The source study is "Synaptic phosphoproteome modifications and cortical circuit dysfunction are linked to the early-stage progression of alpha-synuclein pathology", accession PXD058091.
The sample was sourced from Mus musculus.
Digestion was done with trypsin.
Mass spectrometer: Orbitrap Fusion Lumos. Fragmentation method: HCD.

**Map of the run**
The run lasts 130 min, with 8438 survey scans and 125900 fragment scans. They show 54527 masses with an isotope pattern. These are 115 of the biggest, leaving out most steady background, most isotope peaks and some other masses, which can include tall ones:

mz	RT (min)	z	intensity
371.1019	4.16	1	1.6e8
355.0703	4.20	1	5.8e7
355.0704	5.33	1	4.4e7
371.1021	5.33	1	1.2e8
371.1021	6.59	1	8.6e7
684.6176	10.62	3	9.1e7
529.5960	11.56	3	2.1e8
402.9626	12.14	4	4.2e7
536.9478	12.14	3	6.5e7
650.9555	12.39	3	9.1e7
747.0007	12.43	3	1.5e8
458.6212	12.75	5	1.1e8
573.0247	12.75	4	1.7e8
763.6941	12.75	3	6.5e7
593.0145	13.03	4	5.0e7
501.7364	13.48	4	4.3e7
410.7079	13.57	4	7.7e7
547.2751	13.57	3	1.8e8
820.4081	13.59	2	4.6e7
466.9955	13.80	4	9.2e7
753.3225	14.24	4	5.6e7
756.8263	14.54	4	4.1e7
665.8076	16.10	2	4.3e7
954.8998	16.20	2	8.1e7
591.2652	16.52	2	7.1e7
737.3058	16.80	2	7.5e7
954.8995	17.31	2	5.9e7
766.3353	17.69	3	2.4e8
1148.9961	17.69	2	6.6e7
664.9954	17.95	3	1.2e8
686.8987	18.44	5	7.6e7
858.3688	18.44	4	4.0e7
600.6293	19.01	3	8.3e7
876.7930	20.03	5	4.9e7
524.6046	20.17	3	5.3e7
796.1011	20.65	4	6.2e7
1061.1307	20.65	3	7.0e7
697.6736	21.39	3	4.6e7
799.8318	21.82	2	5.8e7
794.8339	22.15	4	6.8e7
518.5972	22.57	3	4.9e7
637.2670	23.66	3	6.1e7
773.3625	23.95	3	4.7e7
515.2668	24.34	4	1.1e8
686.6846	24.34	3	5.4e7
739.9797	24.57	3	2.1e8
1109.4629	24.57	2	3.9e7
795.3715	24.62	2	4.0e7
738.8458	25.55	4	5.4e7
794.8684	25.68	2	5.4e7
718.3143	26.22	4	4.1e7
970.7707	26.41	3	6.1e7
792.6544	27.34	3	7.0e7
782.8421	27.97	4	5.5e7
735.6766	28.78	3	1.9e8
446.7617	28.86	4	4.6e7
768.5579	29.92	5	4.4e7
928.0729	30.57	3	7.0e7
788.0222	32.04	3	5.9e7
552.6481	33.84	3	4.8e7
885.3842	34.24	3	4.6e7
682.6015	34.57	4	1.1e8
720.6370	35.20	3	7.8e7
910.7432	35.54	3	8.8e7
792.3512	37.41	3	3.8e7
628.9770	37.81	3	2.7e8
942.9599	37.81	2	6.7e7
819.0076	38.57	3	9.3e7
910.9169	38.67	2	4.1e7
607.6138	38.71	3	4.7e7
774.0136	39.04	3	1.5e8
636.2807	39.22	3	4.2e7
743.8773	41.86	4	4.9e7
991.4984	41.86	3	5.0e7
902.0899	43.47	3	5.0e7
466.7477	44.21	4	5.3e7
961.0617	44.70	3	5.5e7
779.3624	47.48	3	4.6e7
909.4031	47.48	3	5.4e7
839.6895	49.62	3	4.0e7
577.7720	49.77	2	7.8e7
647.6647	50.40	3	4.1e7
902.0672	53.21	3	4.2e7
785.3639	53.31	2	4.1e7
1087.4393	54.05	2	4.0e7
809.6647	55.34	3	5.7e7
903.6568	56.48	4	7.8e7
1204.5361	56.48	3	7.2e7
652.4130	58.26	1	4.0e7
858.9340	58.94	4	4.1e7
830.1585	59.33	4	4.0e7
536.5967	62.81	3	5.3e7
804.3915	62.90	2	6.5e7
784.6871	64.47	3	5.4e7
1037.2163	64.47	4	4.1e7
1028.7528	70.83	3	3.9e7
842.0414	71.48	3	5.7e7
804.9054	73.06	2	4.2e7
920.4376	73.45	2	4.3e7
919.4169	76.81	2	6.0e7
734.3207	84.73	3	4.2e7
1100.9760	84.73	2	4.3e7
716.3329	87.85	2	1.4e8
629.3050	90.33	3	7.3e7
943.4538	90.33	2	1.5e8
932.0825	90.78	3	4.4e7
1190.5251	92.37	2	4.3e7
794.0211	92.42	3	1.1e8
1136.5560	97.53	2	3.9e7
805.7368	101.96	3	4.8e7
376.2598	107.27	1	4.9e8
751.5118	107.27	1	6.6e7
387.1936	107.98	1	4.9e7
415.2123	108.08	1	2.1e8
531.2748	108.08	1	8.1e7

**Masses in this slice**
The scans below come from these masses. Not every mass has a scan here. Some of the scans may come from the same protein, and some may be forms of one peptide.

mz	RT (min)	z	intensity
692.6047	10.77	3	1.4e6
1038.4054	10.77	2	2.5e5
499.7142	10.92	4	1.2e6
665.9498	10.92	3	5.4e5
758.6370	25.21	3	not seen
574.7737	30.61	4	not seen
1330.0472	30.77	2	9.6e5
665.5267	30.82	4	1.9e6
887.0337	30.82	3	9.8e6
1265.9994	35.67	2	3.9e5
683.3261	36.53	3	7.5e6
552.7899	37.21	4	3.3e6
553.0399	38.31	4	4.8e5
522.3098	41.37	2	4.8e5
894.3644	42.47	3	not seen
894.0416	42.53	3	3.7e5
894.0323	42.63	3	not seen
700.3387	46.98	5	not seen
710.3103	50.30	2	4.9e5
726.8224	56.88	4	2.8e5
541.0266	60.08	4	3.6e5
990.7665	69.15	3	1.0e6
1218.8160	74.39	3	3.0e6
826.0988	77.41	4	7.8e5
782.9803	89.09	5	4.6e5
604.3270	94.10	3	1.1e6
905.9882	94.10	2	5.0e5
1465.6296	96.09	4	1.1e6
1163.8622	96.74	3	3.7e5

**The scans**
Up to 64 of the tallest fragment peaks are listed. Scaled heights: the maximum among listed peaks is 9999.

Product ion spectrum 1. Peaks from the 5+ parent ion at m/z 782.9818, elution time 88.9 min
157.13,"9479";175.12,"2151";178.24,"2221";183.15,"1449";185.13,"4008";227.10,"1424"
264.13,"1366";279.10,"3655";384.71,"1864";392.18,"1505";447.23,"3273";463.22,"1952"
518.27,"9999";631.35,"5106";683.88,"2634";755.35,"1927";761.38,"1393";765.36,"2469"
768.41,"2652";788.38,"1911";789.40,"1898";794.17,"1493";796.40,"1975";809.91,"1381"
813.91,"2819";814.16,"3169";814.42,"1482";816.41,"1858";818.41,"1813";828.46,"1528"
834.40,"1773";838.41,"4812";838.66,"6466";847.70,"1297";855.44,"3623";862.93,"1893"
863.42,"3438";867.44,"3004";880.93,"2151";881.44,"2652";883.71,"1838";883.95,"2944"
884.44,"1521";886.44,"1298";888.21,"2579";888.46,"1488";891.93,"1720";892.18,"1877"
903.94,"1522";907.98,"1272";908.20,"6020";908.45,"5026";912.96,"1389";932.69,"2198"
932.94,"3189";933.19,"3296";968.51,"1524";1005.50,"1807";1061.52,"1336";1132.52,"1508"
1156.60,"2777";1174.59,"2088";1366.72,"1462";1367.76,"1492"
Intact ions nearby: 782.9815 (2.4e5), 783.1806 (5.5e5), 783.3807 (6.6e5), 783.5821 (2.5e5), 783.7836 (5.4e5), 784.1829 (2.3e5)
Assigned peaks:
518.27 → y6+
157.13 → a2+
631.35 → y7+
838.41 → y9-NH3+
185.13 → b2+
855.44 → y9+
447.23 → y5+
1156.60 → y12+
768.41 → y8+
683.88 → y14++
175.12 → y1+
463.22 → b4+
384.71 → y8++
968.51 → y10+
1132.52 → b20-NH3++
392.18 → internal LYD
Hits:
* ALYDVAEAEERFPAAARPRS[Phospho]PS[Phospho]PISTLSHLAGSAGR	highly likely

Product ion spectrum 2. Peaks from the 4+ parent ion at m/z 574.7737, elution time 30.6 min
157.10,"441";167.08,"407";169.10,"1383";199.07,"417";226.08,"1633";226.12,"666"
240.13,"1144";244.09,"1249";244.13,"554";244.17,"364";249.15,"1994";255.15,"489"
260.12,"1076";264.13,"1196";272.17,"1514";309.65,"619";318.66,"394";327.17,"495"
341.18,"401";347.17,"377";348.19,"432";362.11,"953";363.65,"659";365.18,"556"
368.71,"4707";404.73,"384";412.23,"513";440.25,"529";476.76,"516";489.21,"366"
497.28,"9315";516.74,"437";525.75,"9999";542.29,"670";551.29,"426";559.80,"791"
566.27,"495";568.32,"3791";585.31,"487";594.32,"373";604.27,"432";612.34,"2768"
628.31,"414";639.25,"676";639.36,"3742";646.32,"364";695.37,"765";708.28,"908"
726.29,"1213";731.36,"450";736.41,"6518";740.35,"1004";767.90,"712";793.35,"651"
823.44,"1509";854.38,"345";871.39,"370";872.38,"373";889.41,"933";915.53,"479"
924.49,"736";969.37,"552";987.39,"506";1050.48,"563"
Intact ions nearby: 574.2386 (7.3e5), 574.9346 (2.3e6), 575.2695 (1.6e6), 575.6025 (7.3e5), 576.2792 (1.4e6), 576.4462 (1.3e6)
Assigned peaks: nothing assigned
Hits: unknown

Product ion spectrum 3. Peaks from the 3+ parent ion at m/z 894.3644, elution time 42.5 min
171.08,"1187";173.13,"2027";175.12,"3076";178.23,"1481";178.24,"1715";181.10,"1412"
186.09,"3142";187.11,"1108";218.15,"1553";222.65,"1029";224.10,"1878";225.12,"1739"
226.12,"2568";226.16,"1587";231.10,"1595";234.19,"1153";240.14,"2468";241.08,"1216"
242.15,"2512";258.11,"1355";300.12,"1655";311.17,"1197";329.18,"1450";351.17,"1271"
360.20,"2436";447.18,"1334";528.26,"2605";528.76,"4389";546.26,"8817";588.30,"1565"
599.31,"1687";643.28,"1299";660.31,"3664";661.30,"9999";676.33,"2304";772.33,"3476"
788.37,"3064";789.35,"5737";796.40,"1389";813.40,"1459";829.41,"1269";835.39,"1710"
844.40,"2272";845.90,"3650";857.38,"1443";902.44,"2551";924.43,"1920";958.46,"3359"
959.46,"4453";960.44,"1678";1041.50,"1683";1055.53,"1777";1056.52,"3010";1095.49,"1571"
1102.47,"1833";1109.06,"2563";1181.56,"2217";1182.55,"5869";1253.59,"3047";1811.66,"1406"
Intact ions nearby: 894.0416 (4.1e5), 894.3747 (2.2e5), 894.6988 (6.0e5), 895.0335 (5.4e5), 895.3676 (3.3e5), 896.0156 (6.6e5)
Assigned peaks:
661.30 → y6+
546.26 → y5+
1182.55 → y12-H2O+
789.35 → y7+
959.46 → y9+
528.76 → y10++
772.33 → y7-NH3+
186.09 → internal GQ
175.12 → y1+
1253.59 → y13-H2O+
1056.52 → y10+
528.26 → y5-H2O+
902.44 → y8+
242.15 → b2+
360.20 → y3+
225.12 → b2-NH3+
329.18 → b3+
258.11 → internal EAG
643.28 → y6-H2O+
311.17 → b3-H2O+
Hits:
* LQST[Phospho]EFS[Phospho]PSGSEAGSPGLQN[Deamidated]GEGQR	highly likely

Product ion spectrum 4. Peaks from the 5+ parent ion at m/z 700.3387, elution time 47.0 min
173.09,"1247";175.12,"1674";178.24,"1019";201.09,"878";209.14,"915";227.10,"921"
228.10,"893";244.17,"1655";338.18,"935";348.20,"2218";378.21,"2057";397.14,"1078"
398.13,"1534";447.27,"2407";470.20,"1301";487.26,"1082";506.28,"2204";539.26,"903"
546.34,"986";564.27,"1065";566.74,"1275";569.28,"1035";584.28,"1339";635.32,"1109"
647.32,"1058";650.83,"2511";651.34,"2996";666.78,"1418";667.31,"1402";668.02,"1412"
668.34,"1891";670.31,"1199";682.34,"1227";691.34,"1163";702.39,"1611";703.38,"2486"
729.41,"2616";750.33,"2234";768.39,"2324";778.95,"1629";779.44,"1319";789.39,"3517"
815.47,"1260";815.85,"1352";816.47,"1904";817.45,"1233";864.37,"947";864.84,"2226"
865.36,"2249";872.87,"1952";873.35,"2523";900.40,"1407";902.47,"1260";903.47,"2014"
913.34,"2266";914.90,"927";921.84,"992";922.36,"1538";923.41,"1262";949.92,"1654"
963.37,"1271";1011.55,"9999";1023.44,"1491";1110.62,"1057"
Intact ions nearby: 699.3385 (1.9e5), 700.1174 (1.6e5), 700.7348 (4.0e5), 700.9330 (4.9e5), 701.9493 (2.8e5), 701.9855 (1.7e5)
Assigned peaks:
1011.55 → y9+
789.39 → y21+++
729.41 → y13++
447.27 → internal VPIH
913.34 → b15-NH3++
864.84 → b14++
348.20 → internal PIH
506.28 → y9++
872.87 → b15-H3PO4++
244.17 → y2+
778.95 → y14++
666.78 → b11-H3PO4++
815.85 → b14-H3PO4++
566.74 → b9++
817.45 → y7+
1110.62 → y10+
921.84 → b15++
Hits:
* QMSDRRENDMS[Phospho]PSNNVVPIHVPPTTENKPK	highly likely

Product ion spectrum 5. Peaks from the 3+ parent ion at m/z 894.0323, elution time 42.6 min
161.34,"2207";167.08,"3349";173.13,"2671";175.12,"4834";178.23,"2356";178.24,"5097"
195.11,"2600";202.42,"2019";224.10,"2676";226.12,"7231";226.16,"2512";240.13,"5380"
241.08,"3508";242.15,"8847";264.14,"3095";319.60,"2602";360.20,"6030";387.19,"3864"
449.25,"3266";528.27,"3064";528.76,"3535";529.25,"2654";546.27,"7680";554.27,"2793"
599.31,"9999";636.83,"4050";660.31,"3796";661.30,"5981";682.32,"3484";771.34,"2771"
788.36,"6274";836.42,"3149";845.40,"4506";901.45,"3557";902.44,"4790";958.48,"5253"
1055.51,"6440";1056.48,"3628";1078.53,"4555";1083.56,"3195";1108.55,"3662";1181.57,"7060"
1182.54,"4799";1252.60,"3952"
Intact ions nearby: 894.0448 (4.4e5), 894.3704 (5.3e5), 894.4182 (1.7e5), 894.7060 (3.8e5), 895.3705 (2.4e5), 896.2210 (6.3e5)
Relative to scan 3, the neutral mass is about 1.00 Da lighter. The peaks in common include scan 3's b2+, y1+, y3+ and y5+. Moved by the same mass: scan 3's y6+ to 660.31, y7+ to 788.36, y8+ to 901.45, y9+ to 958.48, y10+ to 1055.51.
Assigned peaks:
242.15 → b2+
546.27 → y5+
1181.57 → y12-H3PO4+
1055.51 → y10+
788.36 → y7+
360.20 → y3+
958.48 → y9+
175.12 → y1+
1252.60 → y13-H3PO4+
660.31 → y6+
901.45 → y8+
528.27 → y10++
771.34 → y7-NH3+
Hits:
* LQSTEFS[Phospho]PSGSEAGS[Phospho]PGLQNGEGQR	about even
* LQSTEFSPS[Phospho]GSEAGS[Phospho]PGLQNGEGQR	less likely
* LQS[Phospho]TEFSPSGSEAGS[Phospho]PGLQNGEGQR	less likely
* LQST[Phospho]EFSPSGSEAGS[Phospho]PGLQNGEGQR	less likely

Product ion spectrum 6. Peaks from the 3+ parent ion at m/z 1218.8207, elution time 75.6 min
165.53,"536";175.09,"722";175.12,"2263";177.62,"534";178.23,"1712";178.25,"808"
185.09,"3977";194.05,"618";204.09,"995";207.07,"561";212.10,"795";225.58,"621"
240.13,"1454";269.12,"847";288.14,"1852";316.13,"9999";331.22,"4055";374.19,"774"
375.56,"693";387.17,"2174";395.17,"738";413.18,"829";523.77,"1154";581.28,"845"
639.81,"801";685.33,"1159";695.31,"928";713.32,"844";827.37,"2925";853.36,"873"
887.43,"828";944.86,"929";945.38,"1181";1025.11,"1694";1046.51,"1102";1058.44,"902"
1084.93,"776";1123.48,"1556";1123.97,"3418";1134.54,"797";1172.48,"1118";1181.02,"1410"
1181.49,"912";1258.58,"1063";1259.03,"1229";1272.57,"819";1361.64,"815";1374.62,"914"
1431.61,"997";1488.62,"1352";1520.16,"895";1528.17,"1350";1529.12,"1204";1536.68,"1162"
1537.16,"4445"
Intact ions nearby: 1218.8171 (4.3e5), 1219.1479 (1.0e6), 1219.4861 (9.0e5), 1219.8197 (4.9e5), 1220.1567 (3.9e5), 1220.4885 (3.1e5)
Assigned peaks:
316.13 → b3+
331.22 → y2+
185.09 → b2+
175.12 → y1+
387.17 → b4+
288.14 → a3+
523.77 → y9++
1258.58 → y11-H2O+
269.12 → internal PGGG
581.28 → y10++
413.18 → internal PGGGGS
212.10 → internal PGG
374.19 → y6++
Hits:
* [Acetyl]-AAMAPGGGGSGSGVNPFLS[Phospho]DS[Phospho]DEDDDEVAATEDRR	less likely
* [Acetyl]-AAMAPGGGGS[Phospho]GSGVNPFLS[Phospho]DSDEDDDEVAATEDRR	less likely
* [Acetyl]-AAMAPGGGGSGS[Phospho]GVNPFLS[Phospho]DSDEDDDEVAATEDRR	less likely
* [Acetyl]-AAMAPGGGGS[Phospho]GS[Phospho]GVNPFLSDSDEDDDEVAATEDRR	less likely

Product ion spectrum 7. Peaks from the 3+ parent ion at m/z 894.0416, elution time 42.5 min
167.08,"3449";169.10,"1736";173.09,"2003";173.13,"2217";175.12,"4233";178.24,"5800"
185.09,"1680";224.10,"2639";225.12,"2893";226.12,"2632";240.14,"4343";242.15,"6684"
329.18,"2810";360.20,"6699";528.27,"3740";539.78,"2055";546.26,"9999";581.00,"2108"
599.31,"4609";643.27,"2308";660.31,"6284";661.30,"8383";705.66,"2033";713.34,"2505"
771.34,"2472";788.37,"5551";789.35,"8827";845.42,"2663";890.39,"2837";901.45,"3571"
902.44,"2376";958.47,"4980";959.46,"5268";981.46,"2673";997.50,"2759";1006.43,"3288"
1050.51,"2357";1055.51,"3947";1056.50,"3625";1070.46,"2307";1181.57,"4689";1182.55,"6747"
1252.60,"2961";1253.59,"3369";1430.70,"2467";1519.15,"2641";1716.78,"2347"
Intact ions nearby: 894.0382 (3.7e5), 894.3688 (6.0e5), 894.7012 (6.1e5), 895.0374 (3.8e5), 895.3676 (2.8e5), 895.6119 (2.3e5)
Against scan 3, this peptide measures about 0.97 Da lighter. Recurring here: scan 3's b2+, b3+, y1+, y3+ and y5+. Shifted by that mass, divided by the ion's charge: scan 3's y7+ to 788.37, y8+ to 901.45, y10++ to 528.27.
Assigned peaks:
546.26 → y5+
360.20 → y3+
242.15 → b2+
660.31 → y6+
788.37 → y7+
958.47 → y9+
1181.57 → y12-H3PO4+
175.12 → y1+
1055.51 → y10+
528.27 → y10++
901.45 → y8+
167.08 → internal PS-H2O
1252.60 → y13-H3PO4+
225.12 → b2-NH3+
329.18 → b3+
771.34 → y7-NH3+
643.27 → y6-NH3+
185.09 → internal PS
Hits:
* LQSTEFS[Phospho]PSGSEAGS[Phospho]PGLQNGEGQR	more likely than not
* LQSTEFSPS[Phospho]GSEAGS[Phospho]PGLQNGEGQR	less likely
* LQSTEFSPSGS[Phospho]EAGS[Phospho]PGLQNGEGQR	less likely
* LQST[Phospho]EFSPSGSEAGS[Phospho]PGLQNGEGQR	less likely

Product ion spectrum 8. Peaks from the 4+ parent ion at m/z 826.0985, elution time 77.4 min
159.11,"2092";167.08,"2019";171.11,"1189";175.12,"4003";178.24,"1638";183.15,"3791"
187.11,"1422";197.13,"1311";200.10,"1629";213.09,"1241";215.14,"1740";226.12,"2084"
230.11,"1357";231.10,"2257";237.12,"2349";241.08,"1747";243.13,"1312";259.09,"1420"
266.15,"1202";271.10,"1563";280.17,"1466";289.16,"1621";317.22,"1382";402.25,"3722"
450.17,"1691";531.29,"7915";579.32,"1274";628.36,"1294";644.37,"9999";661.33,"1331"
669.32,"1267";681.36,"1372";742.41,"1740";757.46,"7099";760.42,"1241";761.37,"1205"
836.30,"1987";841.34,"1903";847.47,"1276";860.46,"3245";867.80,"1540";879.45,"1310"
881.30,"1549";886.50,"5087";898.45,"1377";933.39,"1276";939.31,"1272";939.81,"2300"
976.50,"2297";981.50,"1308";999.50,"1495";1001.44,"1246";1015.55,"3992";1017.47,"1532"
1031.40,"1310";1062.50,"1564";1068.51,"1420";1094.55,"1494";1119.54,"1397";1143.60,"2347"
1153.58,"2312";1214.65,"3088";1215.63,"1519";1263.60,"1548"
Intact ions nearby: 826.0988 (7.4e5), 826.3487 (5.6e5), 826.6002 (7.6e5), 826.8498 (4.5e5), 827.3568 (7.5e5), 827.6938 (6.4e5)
Assigned peaks:
644.37 → y5+
531.29 → y4+
757.46 → y6+
886.50 → y7+
175.12 → y1+
1015.55 → y8+
402.25 → y3+
1214.65 → y10+
1143.60 → y9+
939.81 → b15++ isotope
231.10 → internal EE-CO
159.11 → a2+
241.08 → internal EE-H2O
215.14 → internal EI-CO
200.10 → internal AQ
289.16 → y2+
187.11 → b2+
259.09 → internal EE
230.11 → internal TQ
243.13 → internal EI
939.31 → b15++
266.15 → y4++
Hits:
* SVVNS[Phospho]PHHS[Phospho]TQS[Phospho]DTC[Carbamidomethyl]PLAQEEILEINR	less likely
* SVVNS[Phospho]PHHSTQS[Phospho]DT[Phospho]C[Carbamidomethyl]PLAQEEILEINR	less likely
* SVVNS[Phospho]PHHS[Phospho]TQSDT[Phospho]C[Carbamidomethyl]PLAQEEILEINR	less likely
* SVVNS[Phospho]PHHS[Phospho]T[Phospho]QSDTC[Carbamidomethyl]PLAQEEILEINR	less likely

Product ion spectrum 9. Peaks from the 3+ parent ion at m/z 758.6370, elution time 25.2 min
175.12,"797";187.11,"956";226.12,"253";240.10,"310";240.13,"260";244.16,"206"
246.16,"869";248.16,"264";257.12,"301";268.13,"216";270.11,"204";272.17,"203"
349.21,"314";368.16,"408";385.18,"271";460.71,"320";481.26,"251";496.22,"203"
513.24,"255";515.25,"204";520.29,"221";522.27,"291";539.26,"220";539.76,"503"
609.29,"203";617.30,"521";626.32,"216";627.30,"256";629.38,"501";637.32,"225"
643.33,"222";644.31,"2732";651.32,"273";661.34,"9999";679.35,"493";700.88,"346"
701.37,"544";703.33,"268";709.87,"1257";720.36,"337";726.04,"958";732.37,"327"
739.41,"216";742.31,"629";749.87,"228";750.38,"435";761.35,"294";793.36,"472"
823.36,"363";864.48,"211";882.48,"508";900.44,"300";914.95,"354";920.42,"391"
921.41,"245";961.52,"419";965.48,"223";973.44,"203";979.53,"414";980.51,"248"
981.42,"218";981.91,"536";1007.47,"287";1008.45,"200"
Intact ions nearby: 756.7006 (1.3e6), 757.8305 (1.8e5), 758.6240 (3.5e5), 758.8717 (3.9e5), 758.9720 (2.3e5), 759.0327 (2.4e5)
Assigned peaks:
187.11 → a2+
175.12 → y1+
920.42 → y8+
823.36 → y7+
460.71 → y8++
522.27 → y4+
651.32 → y5+
981.42 → y18-H3PO4++
272.17 → y2+
Hits:
* DVGTEPRSDDDS[Phospho]PGDESYPR	more likely than not
* DVGTEPRS[Phospho]DDDSPGDESYPR	less likely
* DVGT[Phospho]EPRSDDDSPGDESYPR	less likely

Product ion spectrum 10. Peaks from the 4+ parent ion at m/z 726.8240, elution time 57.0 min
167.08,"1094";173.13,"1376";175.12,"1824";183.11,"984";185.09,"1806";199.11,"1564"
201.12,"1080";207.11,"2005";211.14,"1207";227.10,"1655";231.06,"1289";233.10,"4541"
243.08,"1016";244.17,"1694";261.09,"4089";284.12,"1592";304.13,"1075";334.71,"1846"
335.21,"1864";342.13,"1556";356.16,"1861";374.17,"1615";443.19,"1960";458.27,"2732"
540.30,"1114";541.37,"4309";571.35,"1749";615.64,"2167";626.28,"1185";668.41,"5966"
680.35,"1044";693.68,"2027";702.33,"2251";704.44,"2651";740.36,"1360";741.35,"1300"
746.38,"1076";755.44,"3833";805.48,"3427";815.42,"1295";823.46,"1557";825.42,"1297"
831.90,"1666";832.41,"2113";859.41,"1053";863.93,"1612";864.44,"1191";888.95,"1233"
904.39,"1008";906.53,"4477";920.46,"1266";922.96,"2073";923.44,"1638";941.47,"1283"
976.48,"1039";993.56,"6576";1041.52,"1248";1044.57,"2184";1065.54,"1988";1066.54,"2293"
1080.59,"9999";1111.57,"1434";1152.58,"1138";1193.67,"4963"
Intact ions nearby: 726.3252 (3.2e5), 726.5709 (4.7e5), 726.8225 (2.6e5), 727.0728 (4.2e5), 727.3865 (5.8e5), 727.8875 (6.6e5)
Assigned peaks:
668.41 → y6+
755.44 → y7+
458.27 → y4+
335.21 → y6++ isotope
334.71 → y6++
175.12 → y1+
571.35 → y5+
231.06 → b2+
976.48 → y17++
Hits:
* DDDSDVHS[Phospho]PRYSFSDDTKSPLSVPR isolated at M+2	about even
* DDDS[Phospho]DVHSPRYSFSDDTKSPLSVPR isolated at M+2	less likely
* DDDSDVHSPRY[Phospho]SFSDDTKSPLSVPR isolated at M+2	less likely
* DDDSDVHSPRYSFS[Phospho]DDTKSPLSVPR isolated at M+2	less likely

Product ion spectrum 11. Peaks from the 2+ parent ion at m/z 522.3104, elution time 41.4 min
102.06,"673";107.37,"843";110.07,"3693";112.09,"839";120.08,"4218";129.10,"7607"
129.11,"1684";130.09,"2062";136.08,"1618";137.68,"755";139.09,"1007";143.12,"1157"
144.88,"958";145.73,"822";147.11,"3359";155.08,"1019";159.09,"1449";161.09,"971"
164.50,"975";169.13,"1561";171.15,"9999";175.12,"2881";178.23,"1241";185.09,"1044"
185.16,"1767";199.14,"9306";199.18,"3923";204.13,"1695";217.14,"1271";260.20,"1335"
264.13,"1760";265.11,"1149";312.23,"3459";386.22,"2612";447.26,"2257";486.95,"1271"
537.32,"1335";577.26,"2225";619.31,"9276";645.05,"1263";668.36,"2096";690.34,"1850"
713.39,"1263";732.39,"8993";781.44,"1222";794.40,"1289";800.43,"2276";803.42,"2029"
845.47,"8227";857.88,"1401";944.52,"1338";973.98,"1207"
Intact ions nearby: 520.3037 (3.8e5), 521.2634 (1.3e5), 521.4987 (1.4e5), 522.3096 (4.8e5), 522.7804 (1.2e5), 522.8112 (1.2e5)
Assigned peaks:
171.15 → a2+
199.14 → b2+
619.31 → y7+
732.39 → y8+
845.47 → y9+
129.10 → y1-H2O+
312.23 → b3+
147.11 → y1+
447.26 → y5+
130.09 → y1-NH3+
204.13 → y2+
Hits:
* VVLIGDSGVGK	almost certain

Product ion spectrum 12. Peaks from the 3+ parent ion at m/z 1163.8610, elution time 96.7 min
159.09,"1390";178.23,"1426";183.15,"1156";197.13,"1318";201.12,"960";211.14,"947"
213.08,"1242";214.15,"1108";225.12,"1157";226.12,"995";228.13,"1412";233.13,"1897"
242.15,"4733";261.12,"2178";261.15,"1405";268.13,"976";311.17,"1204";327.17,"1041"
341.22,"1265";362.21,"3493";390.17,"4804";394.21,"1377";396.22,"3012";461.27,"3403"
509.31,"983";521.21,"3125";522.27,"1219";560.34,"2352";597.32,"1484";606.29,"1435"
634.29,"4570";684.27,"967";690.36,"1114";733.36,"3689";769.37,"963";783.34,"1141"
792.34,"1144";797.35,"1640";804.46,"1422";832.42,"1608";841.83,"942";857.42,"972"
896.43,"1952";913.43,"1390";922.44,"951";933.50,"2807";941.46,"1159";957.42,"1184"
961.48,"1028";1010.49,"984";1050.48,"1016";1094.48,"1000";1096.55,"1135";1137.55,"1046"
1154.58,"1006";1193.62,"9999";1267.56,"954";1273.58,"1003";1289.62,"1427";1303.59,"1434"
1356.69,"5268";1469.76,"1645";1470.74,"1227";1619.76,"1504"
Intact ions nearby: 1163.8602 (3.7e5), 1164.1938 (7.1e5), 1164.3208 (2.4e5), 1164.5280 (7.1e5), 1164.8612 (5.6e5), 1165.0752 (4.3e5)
Assigned peaks:
1193.62 → y10+
1356.69 → y11+
390.17 → internal PYE
242.15 → b2+
634.29 → internal PYEML
733.36 → internal PYEMLV
362.21 → y3+
461.27 → y4+
521.21 → internal PYEM
396.22 → internal PGLQ
933.50 → y8+
560.34 → y5+
1469.76 → y12+
597.32 → y10++
1303.59 → b13-H3PO4+
804.46 → y7+
261.15 → y2+
311.17 → b3-H2O+
225.12 → b2-NH3+
1096.55 → y9+
214.15 → a2+
509.31 → internal PGLQI
Hits:
* LQSTEFS[Phospho]PSGSEAGS[Phospho]PGLQIYPYEMLVVTNK	about even
* LQS[Phospho]TEFSPSGSEAGS[Phospho]PGLQIYPYEMLVVTNK	less likely
* LQS[Phospho]TEFS[Phospho]PSGSEAGSPGLQIYPYEMLVVTNK	less likely

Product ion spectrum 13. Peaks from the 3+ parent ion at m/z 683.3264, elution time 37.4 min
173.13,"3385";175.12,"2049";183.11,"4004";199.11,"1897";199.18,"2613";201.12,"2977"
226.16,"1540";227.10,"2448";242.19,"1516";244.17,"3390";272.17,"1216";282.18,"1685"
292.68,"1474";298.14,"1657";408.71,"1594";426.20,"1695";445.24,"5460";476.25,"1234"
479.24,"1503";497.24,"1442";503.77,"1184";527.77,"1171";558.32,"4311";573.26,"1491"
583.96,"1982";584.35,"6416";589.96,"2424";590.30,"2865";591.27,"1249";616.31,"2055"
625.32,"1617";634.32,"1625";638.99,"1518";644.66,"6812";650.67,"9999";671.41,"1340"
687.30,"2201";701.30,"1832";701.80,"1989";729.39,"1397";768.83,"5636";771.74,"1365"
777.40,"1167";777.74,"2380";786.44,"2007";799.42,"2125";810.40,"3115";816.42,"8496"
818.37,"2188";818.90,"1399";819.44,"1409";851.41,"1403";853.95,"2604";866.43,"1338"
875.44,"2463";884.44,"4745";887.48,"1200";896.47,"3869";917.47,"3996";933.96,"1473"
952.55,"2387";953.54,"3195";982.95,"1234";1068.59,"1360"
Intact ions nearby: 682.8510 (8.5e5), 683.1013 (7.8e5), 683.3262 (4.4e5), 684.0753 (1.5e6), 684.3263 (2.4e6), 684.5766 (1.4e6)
Assigned peaks:
650.67 → prec-H3PO4+++
816.42 → y8+
884.44 → y16++
183.11 → b2-H3PO4+
917.47 → y9+
896.47 → b8-H3PO4+
590.30 → y16+++ isotope
875.44 → y16-H2O++
589.96 → y16+++
616.31 → y6+
408.71 → y8++
479.24 → y5+
729.39 → y7+
527.77 → y10++
Hits:
* S[Phospho]LPDRTPFHTSLHSGTSK	about even
* SLPDRT[Phospho]PFHTSLHSGTSK	less likely

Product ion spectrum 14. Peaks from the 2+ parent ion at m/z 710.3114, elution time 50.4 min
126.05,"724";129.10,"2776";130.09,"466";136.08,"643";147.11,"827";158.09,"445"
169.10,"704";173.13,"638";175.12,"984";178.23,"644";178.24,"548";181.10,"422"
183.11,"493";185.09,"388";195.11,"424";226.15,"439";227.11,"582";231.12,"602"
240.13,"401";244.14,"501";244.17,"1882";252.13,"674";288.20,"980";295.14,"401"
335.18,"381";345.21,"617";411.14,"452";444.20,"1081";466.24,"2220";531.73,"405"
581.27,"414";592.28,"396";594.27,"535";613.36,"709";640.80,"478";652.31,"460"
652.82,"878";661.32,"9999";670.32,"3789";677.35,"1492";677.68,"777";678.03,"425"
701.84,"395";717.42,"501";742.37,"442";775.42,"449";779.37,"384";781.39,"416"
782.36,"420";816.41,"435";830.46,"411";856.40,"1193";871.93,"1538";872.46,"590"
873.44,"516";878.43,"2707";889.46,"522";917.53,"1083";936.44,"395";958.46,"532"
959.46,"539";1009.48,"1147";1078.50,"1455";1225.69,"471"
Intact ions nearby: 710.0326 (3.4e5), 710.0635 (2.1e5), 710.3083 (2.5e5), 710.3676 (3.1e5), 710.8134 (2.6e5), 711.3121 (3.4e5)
Assigned peaks:
661.32 → prec-H3PO4++
878.43 → y8+
466.24 → y4+
1078.50 → y10-H3PO4+
856.40 → b8-H3PO4+
1009.48 → y9+
444.20 → b4-H3PO4+
175.12 → y1+
227.11 → b2-NH3+
244.14 → b2+
411.14 → b3+
158.09 → y1-NH3+
781.39 → y7+
581.27 → y5+
Hits:
* SRS[Phospho]MPSLDFSGR	almost certain

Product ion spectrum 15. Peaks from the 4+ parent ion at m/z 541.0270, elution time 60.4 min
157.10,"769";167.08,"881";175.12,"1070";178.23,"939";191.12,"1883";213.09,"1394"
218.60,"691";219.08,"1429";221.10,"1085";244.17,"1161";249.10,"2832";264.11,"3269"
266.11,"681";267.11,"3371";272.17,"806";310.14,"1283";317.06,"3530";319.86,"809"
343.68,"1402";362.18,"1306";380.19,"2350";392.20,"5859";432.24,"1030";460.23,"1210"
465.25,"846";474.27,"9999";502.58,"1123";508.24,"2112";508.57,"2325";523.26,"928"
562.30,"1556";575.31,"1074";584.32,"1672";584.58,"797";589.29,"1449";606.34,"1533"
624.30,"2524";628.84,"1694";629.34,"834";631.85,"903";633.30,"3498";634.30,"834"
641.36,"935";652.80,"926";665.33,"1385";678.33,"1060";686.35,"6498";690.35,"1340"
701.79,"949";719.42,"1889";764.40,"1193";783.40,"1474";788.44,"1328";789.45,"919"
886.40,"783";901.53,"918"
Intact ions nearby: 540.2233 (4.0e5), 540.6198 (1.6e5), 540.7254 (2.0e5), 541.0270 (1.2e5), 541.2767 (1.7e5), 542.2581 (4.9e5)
Assigned peaks:
474.27 → y4+
686.35 → y6+
392.20 → y7++
633.30 → b11++
267.11 → b2+
249.10 → b2-H2O+
624.30 → b11-H2O++
380.19 → b3+
508.24 → internal PPDPT
584.32 → b11-H3PO4++
562.30 → b5-H3PO4+
606.34 → internal PPRSPA
783.40 → y7+
589.29 → y5+
343.68 → y6++
213.09 → internal PD
362.18 → b3-H2O+
310.14 → internal PPD
460.23 → b12+++
175.12 → y1+
Hits:
* EHLLS[Phospho]PPRSPALPPDPTTR	more likely than not
* EHLLSPPRS[Phospho]PALPPDPTTR	less likely

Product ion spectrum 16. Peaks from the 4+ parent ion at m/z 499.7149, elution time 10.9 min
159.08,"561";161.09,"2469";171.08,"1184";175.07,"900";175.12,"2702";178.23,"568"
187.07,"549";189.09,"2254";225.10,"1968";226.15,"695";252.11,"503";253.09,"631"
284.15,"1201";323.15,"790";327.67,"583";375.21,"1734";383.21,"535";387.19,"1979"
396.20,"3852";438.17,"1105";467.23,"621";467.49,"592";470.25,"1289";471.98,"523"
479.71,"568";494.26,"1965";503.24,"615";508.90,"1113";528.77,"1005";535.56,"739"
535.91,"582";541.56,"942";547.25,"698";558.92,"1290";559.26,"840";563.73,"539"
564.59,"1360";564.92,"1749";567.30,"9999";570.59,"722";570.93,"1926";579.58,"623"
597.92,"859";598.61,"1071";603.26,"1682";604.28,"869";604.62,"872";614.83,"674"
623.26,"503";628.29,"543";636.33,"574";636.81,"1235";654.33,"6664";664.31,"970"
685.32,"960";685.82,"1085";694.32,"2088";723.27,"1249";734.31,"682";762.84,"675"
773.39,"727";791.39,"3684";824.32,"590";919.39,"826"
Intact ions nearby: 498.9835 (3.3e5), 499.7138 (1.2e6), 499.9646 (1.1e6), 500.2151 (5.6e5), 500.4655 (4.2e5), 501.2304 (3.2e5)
Assigned peaks:
567.30 → y5+
654.33 → y6+
396.20 → y7++
791.39 → y7+
175.12 → y1+
161.09 → a2+
189.09 → b2+
694.32 → y13-H3PO4++
387.19 → y7-H2O++
225.10 → internal HS
494.26 → y9++
603.26 → y16+++
470.25 → y4+
636.81 → y12-H3PO4++
284.15 → y5++
171.08 → b2-H2O+
438.17 → internal ANHD
528.77 → y10-H3PO4++
541.56 → y14+++
323.15 → internal ANH
734.31 → y13-H2O++
253.09 → internal HD
579.58 → y15+++
824.32 → b8-H2O+
327.67 → y6++
636.33 → y6-H2O+
159.08 → internal SA
383.21 → y3+
252.11 → internal NH
Hits:
* STANHDSES[Phospho]PVHSPSAHR	highly likely

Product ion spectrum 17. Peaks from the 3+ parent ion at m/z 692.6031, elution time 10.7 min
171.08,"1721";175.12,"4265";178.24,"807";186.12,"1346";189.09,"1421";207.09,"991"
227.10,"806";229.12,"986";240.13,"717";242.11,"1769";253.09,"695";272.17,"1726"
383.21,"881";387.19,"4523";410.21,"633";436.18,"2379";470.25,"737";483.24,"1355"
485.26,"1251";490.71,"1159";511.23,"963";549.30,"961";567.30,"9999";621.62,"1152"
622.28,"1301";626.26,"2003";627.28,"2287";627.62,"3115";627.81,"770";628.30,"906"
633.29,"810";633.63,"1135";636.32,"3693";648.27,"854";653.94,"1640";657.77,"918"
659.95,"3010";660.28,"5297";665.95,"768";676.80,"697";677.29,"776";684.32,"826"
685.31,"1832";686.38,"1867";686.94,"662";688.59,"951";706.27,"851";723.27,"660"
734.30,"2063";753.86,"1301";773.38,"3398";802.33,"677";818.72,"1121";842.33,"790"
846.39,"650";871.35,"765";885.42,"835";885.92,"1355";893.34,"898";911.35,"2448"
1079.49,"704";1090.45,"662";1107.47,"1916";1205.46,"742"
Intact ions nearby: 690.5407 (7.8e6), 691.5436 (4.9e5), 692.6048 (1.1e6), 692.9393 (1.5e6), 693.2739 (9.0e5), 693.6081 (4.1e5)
Against scan 16, this peptide measures about 79.96 Da heavier. Recurring here: that scan's b2+, y1+, y3+, y4+ and y5+. Moved by the same mass, divided by the ion's charge: scan 16's y6+ to 734.30, y7+ to 871.35, y7++ to 436.18.
Assigned peaks:
567.30 → y5+
660.28 → prec-H3PO4+++ isotope
387.19 → y7-H3PO4++
175.12 → y1+
636.32 → y6-H3PO4+
773.38 → y7-H3PO4+
659.95 → prec-H3PO4+++
911.35 → b9-H3PO4+
436.18 → y7++
734.30 → y6+
626.26 → b6+
1107.47 → b11-H3PO4+
242.11 → b3-H2O+
171.08 → b2-H2O+
189.09 → b2+
485.26 → y9-H3PO4++
511.23 → b5+
549.30 → y5-H2O+
383.21 → y3+
706.27 → b13-H3PO4++
842.33 → b8+
677.29 → y12-H3PO4++ isotope
871.35 → y7+
1205.46 → b11+
470.25 → y4+
676.80 → y12-H3PO4++
253.09 → internal HD
686.94 → prec-NH3+++
Hits:
* STANHDSES[Phospho]PVHS[Phospho]PSAHR	almost certain

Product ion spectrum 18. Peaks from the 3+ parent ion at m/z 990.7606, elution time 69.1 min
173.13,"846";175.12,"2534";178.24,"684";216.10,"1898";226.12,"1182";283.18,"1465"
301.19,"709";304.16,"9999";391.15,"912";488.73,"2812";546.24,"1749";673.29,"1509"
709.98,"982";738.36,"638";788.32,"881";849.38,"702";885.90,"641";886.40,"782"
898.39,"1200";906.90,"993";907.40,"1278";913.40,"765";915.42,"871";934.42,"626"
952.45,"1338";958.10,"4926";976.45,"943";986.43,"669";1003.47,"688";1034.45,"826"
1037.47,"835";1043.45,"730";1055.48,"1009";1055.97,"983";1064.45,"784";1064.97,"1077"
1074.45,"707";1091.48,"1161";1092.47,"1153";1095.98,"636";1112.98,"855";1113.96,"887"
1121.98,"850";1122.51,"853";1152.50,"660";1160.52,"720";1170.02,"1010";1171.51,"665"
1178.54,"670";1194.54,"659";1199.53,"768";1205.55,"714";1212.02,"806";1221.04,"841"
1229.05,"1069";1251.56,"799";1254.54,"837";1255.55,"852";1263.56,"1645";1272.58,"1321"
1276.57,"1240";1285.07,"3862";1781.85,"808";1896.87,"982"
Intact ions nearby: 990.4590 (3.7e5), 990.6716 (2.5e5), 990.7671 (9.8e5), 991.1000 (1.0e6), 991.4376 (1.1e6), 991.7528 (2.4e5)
Assigned peaks:
304.16 → y2+
958.10 → prec-H3PO4+++
1285.07 → b24-H3PO4++
488.73 → y8++
175.12 → y1+
216.10 → b3+
546.24 → y9++
1272.58 → y22-H3PO4++
907.40 → y15-H3PO4++ isotope
1276.57 → b23++
1091.48 → y9+
1229.05 → y21-H3PO4++
906.90 → y15-H3PO4++
1896.87 → b18-H3PO4+
976.45 → y8+
1121.98 → y19-H3PO4++
1034.45 → b20-H3PO4++
1781.85 → b17-H3PO4+
1074.45 → y9-NH3+
1178.54 → y20-H3PO4++
1152.50 → b21-H2O++
Hits:
* AGSISTLDSLDFARYS[Phospho]DDGNRETDER	more likely than not
* AGSISTLDS[Phospho]LDFARYSDDGNRETDER	less likely

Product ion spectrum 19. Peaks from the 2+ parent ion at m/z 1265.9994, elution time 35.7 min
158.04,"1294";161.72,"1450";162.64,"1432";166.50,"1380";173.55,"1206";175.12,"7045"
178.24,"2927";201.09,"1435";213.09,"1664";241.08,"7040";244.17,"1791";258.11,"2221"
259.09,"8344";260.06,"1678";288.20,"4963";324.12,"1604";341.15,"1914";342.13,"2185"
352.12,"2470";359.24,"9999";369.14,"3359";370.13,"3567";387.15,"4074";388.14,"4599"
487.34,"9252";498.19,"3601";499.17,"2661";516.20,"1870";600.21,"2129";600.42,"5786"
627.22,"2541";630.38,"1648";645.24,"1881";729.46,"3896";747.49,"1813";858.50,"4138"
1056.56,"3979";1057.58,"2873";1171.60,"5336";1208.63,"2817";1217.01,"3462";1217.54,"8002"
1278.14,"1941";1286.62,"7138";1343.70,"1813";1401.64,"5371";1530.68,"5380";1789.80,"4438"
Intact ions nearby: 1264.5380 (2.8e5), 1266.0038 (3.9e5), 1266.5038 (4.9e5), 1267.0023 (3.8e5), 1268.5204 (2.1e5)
Assigned peaks:
359.24 → y3+
487.34 → y4+
259.09 → internal EE
1286.62 → y11-H3PO4+
175.12 → y1+
241.08 → internal EE-H2O
600.42 → y5+
1530.68 → y13-H3PO4+
1401.64 → y12-H3PO4+
1171.60 → y10-H3PO4+
288.20 → y2+
388.14 → internal EEE
858.50 → y7+
387.15 → b4+
1056.56 → y9-H3PO4+
729.46 → y6+
498.19 → b5-H2O+
370.13 → internal EEE-H2O
1217.01 → prec-H3PO4++
369.14 → b4-H2O+
627.22 → b6-H2O+
258.11 → b3+
645.24 → b6+
516.20 → b5+
201.09 → internal AE
Hits:
* GAEEEEEEEDDDS[Phospho]EEEIKAIR	almost certain

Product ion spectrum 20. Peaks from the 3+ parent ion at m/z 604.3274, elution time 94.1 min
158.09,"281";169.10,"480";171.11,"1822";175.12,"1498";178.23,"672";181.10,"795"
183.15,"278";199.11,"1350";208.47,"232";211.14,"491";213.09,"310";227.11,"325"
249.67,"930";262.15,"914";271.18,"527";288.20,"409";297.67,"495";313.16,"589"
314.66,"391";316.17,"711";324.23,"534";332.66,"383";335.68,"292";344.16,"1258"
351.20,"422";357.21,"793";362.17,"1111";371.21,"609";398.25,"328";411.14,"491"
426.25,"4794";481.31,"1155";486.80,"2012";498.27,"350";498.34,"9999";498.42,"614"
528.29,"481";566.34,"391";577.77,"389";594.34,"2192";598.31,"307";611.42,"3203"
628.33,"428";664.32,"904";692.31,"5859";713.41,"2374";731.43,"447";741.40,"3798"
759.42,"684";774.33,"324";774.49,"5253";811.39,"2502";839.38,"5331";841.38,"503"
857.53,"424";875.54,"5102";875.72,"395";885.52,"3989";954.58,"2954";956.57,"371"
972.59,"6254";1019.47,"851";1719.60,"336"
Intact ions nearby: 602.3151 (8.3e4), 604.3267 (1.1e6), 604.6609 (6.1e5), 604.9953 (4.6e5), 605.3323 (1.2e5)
Assigned peaks:
498.34 → y4+
972.59 → y8+
692.31 → b6+
839.38 → b7+
774.49 → y6+
875.54 → y7+
426.25 → b4-H3PO4+
741.40 → b7-H3PO4+
611.42 → y5+
954.58 → y8-H2O+
811.39 → a7+
594.34 → b6-H3PO4+
486.80 → y8++
171.11 → internal PT-CO
175.12 → y1+
199.11 → internal PT
344.16 → internal PTY-H2O
481.31 → y4-NH3+
362.17 → internal PTY
249.67 → y4++
262.15 → b5-H3PO4++
664.32 → a6+
1019.47 → b9-H2O+
181.10 → internal PT-H2O
316.17 → internal PAF
371.21 → b7-H3PO4++
313.16 → b3-H3PO4+
324.23 → internal LPL
271.18 → y2-NH3+
297.67 → b6-H3PO4++
211.14 → internal LP
411.14 → b3+
169.10 → internal PA
857.53 → y7-H2O+
288.20 → y2+
227.11 → b2-NH3+
158.09 → y1-NH3+
183.15 → internal LP-CO
Hits:
* SRS[Phospho]LPAFPTYLPLIR	highly likely
* S[Phospho]RSLPAFPTYLPLIR	less likely

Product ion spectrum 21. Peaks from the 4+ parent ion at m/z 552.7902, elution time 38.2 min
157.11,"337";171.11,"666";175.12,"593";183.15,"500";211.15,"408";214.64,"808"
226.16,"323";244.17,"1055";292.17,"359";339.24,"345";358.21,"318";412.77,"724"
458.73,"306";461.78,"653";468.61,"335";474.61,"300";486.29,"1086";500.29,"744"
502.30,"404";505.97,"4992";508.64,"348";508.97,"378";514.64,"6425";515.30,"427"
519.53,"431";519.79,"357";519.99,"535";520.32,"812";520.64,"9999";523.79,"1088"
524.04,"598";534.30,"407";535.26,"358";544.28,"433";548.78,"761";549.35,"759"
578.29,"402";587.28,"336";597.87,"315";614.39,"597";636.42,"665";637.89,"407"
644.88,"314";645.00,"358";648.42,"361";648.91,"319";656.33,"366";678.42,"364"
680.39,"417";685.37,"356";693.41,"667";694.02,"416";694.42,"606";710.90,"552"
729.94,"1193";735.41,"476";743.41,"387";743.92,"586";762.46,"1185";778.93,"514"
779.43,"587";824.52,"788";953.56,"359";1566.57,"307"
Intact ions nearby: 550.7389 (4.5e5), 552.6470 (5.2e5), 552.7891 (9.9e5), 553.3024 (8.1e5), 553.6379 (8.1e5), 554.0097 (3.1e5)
Assigned peaks:
486.29 → y4+
824.52 → y7+
412.77 → y7++
614.39 → y5+
710.90 → y12++
694.02 → y17+++
534.30 → b4+
953.56 → y8+
645.00 → b16+++
597.87 → y10++
458.73 → b8-H3PO4++
Hits:
* KNYKSS[Phospho]PEIQEPIKPLEK	more likely than not
* KNYKS[Phospho]SPEIQEPIKPLEK	less likely
* KNY[Phospho]KSSPEIQEPIKPLEK	less likely

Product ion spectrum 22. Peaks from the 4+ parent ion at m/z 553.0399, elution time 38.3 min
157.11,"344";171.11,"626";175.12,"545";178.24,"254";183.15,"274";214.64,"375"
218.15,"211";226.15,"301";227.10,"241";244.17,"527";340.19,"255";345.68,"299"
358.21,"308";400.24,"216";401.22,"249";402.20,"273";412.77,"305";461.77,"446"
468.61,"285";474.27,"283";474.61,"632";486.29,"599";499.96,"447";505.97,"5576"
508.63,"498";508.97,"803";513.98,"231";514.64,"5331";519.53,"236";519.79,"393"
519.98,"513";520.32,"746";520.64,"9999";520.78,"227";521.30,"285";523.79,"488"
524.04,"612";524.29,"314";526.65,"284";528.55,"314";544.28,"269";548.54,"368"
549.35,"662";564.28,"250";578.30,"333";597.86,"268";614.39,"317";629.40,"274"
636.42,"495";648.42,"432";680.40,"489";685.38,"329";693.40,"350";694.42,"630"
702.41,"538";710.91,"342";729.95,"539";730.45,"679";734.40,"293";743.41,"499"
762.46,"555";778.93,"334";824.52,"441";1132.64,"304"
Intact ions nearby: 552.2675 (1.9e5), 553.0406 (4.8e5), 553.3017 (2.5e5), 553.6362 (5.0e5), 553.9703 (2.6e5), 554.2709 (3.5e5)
Assigned peaks: nothing assigned
Hits: no confident match

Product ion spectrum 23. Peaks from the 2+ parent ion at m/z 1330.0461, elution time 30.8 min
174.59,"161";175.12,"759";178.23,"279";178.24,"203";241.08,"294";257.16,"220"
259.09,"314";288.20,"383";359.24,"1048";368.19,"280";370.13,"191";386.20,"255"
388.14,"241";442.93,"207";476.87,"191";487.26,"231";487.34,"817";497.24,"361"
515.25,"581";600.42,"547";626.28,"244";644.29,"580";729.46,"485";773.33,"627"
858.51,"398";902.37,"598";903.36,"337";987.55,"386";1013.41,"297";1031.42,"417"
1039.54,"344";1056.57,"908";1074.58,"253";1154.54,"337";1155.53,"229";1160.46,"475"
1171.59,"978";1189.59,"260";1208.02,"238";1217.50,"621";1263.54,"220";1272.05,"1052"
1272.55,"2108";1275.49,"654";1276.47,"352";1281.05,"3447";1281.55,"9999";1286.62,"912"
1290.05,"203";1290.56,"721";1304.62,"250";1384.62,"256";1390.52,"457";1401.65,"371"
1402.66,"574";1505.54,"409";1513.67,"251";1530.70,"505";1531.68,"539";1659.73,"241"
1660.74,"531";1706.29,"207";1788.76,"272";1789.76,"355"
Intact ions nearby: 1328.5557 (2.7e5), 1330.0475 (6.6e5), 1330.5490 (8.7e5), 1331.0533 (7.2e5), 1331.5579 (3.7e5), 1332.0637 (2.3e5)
Against scan 19, the neutral mass is about 128.09 Da heavier. Recurring here: scan 19's y1+, y2+, y3+, y4+, y5+, y6+ and y7+. Shifted by that mass: that scan's b3+ to 386.20 (b4+ here), b4+ to 515.25 (b5+ here), b5+ to 644.29 (b6+ here), b6+ to 773.33 (b7+ here).
Assigned peaks:
1281.55 → prec-H3PO4++ isotope
1281.05 → prec-H3PO4++
359.24 → y3+
1171.59 → y10-H3PO4+
1286.62 → y11-H3PO4+
1056.57 → y9-H3PO4+
487.34 → y4+
175.12 → y1+
1275.49 → b11+
773.33 → b7+
902.37 → b8+
515.25 → b5+
644.29 → b6+
1402.66 → y12-H3PO4+ isotope
600.42 → y5+
1530.70 → y13-H3PO4+
729.46 → y6+
1160.46 → b10+
1390.52 → b12+
1031.42 → b9+
1505.54 → b13+
858.51 → y7+
987.55 → y8+
288.20 → y2+
1401.65 → y12-H3PO4+
497.24 → b5-H2O+
1789.76 → y15-H3PO4+ isotope
1154.54 → y9+
259.09 → internal EE
1013.41 → b9-H2O+
241.08 → internal EE-H2O
368.19 → b4-H2O+
1788.76 → y15-H3PO4+
386.20 → b4+
626.28 → b6-H2O+
388.14 → internal EEE
1659.73 → y14-H3PO4+
257.16 → b3+
370.13 → internal EEE-H2O
Hits:
* KGAEEEEEEEDDDS[Phospho]EEEIKAIR	almost certain

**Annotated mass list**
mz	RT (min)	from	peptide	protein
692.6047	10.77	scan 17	STANHDSES[Phospho]PVHS[Phospho]PSAHR	Lyst
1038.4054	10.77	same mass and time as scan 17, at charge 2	STANHDSES[Phospho]PVHS[Phospho]PSAHR	Lyst
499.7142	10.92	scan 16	STANHDSES[Phospho]PVHSPSAHR	Lyst
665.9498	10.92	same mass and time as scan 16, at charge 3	STANHDSES[Phospho]PVHSPSAHR	Lyst
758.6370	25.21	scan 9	DVGTEPRSDDDS[Phospho]PGDESYPR (site uncertain)	Lyst
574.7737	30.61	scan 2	not assigned	-
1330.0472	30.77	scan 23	KGAEEEEEEEDDDS[Phospho]EEEIKAIR	Dmtn
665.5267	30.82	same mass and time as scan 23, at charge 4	KGAEEEEEEEDDDS[Phospho]EEEIKAIR	Dmtn
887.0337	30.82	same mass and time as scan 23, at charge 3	KGAEEEEEEEDDDS[Phospho]EEEIKAIR	Dmtn
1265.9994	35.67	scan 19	GAEEEEEEEDDDS[Phospho]EEEIKAIR	Dmtn
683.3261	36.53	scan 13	S[Phospho]LPDRTPFHTSLHSGTSK (site uncertain)	Dmtn
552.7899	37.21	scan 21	KNYKSS[Phospho]PEIQEPIKPLEK (site uncertain)	Relch
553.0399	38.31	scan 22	not assigned	-
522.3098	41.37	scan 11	VVLIGDSGVGK	Rab11a (or a close relative)
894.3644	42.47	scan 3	LQST[Phospho]EFS[Phospho]PSGSEAGSPGLQN[Deamidated]GEGQR	Dmtn
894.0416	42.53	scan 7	LQSTEFS[Phospho]PSGSEAGS[Phospho]PGLQNGEGQR (site uncertain)	Dmtn
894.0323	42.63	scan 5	LQSTEFS[Phospho]PSGSEAGS[Phospho]PGLQNGEGQR (site uncertain)	Dmtn
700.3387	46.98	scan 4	QMSDRRENDMS[Phospho]PSNNVVPIHVPPTTENKPK	Rab11a
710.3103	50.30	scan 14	SRS[Phospho]MPSLDFSGR	Sorbs1
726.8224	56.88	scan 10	DDDSDVHS[Phospho]PRYSFSDDTKSPLSVPR isolated at M+2 (site uncertain)	Sorbs1
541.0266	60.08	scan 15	EHLLS[Phospho]PPRSPALPPDPTTR (site uncertain)	Shisa7
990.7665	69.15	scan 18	AGSISTLDSLDFARYS[Phospho]DDGNRETDER (site uncertain)	Relch
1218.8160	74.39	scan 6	[Acetyl]-AAMAPGGGGSGSGVNPFLS[Phospho]DS[Phospho]DEDDDEVAATEDRR (only a guess)	Relch, if the peptide is right
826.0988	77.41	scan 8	SVVNS[Phospho]PHHS[Phospho]TQS[Phospho]DTC[Carbamidomethyl]PLAQEEILEINR (only a guess)	Kcnc1, if the peptide is right
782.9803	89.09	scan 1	ALYDVAEAEERFPAAARPRS[Phospho]PS[Phospho]PISTLSHLAGSAGR	Grm5
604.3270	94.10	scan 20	SRS[Phospho]LPAFPTYLPLIR (site uncertain)	Lyst
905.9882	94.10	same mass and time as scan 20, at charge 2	SRS[Phospho]LPAFPTYLPLIR (site uncertain)	Lyst
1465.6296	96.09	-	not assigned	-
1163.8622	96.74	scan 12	LQSTEFS[Phospho]PSGSEAGS[Phospho]PGLQIYPYEMLVVTNK (only a guess)	a variant or close relative of Dmtn, if the peptide is right

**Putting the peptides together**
- Scans 3, 5, 7, 13, 19 and 23: 4 peptides of Dematin (Dmtn, Q9WV69). These scans cover residues 213-234, 269-286 and 301-325 of its 405 residues. Scan 12 may belong here too.
- Scans 4 and 11: 2 peptides of Ras-related protein Rab-11A (Rab11a, P62492). These scans cover residues 14-24 and 180-209 of its 216 residues. 1 of the peptides could also come from a close relative.
- Scans 9, 16, 17 and 20: 3 peptides of Lysosomal-trafficking regulator (Lyst, P97412). These scans cover residues 2097-2111, 2196-2215 and 2552-2569 of its 3788 residues.
- Scans 10 and 14: 2 peptides of Sorbin and SH3 domain-containing protein 1 (Sorbs1, Q62417). These scans cover residues 243-267 and 692-703 of its 1290 residues.
- Scans 18 and 21: 2 peptides of RAB11-binding protein RELCH (Relch, Q148V7). These scans cover residues 178-203 and 239-256 of its 1216 residues. Scan 6 may belong here too.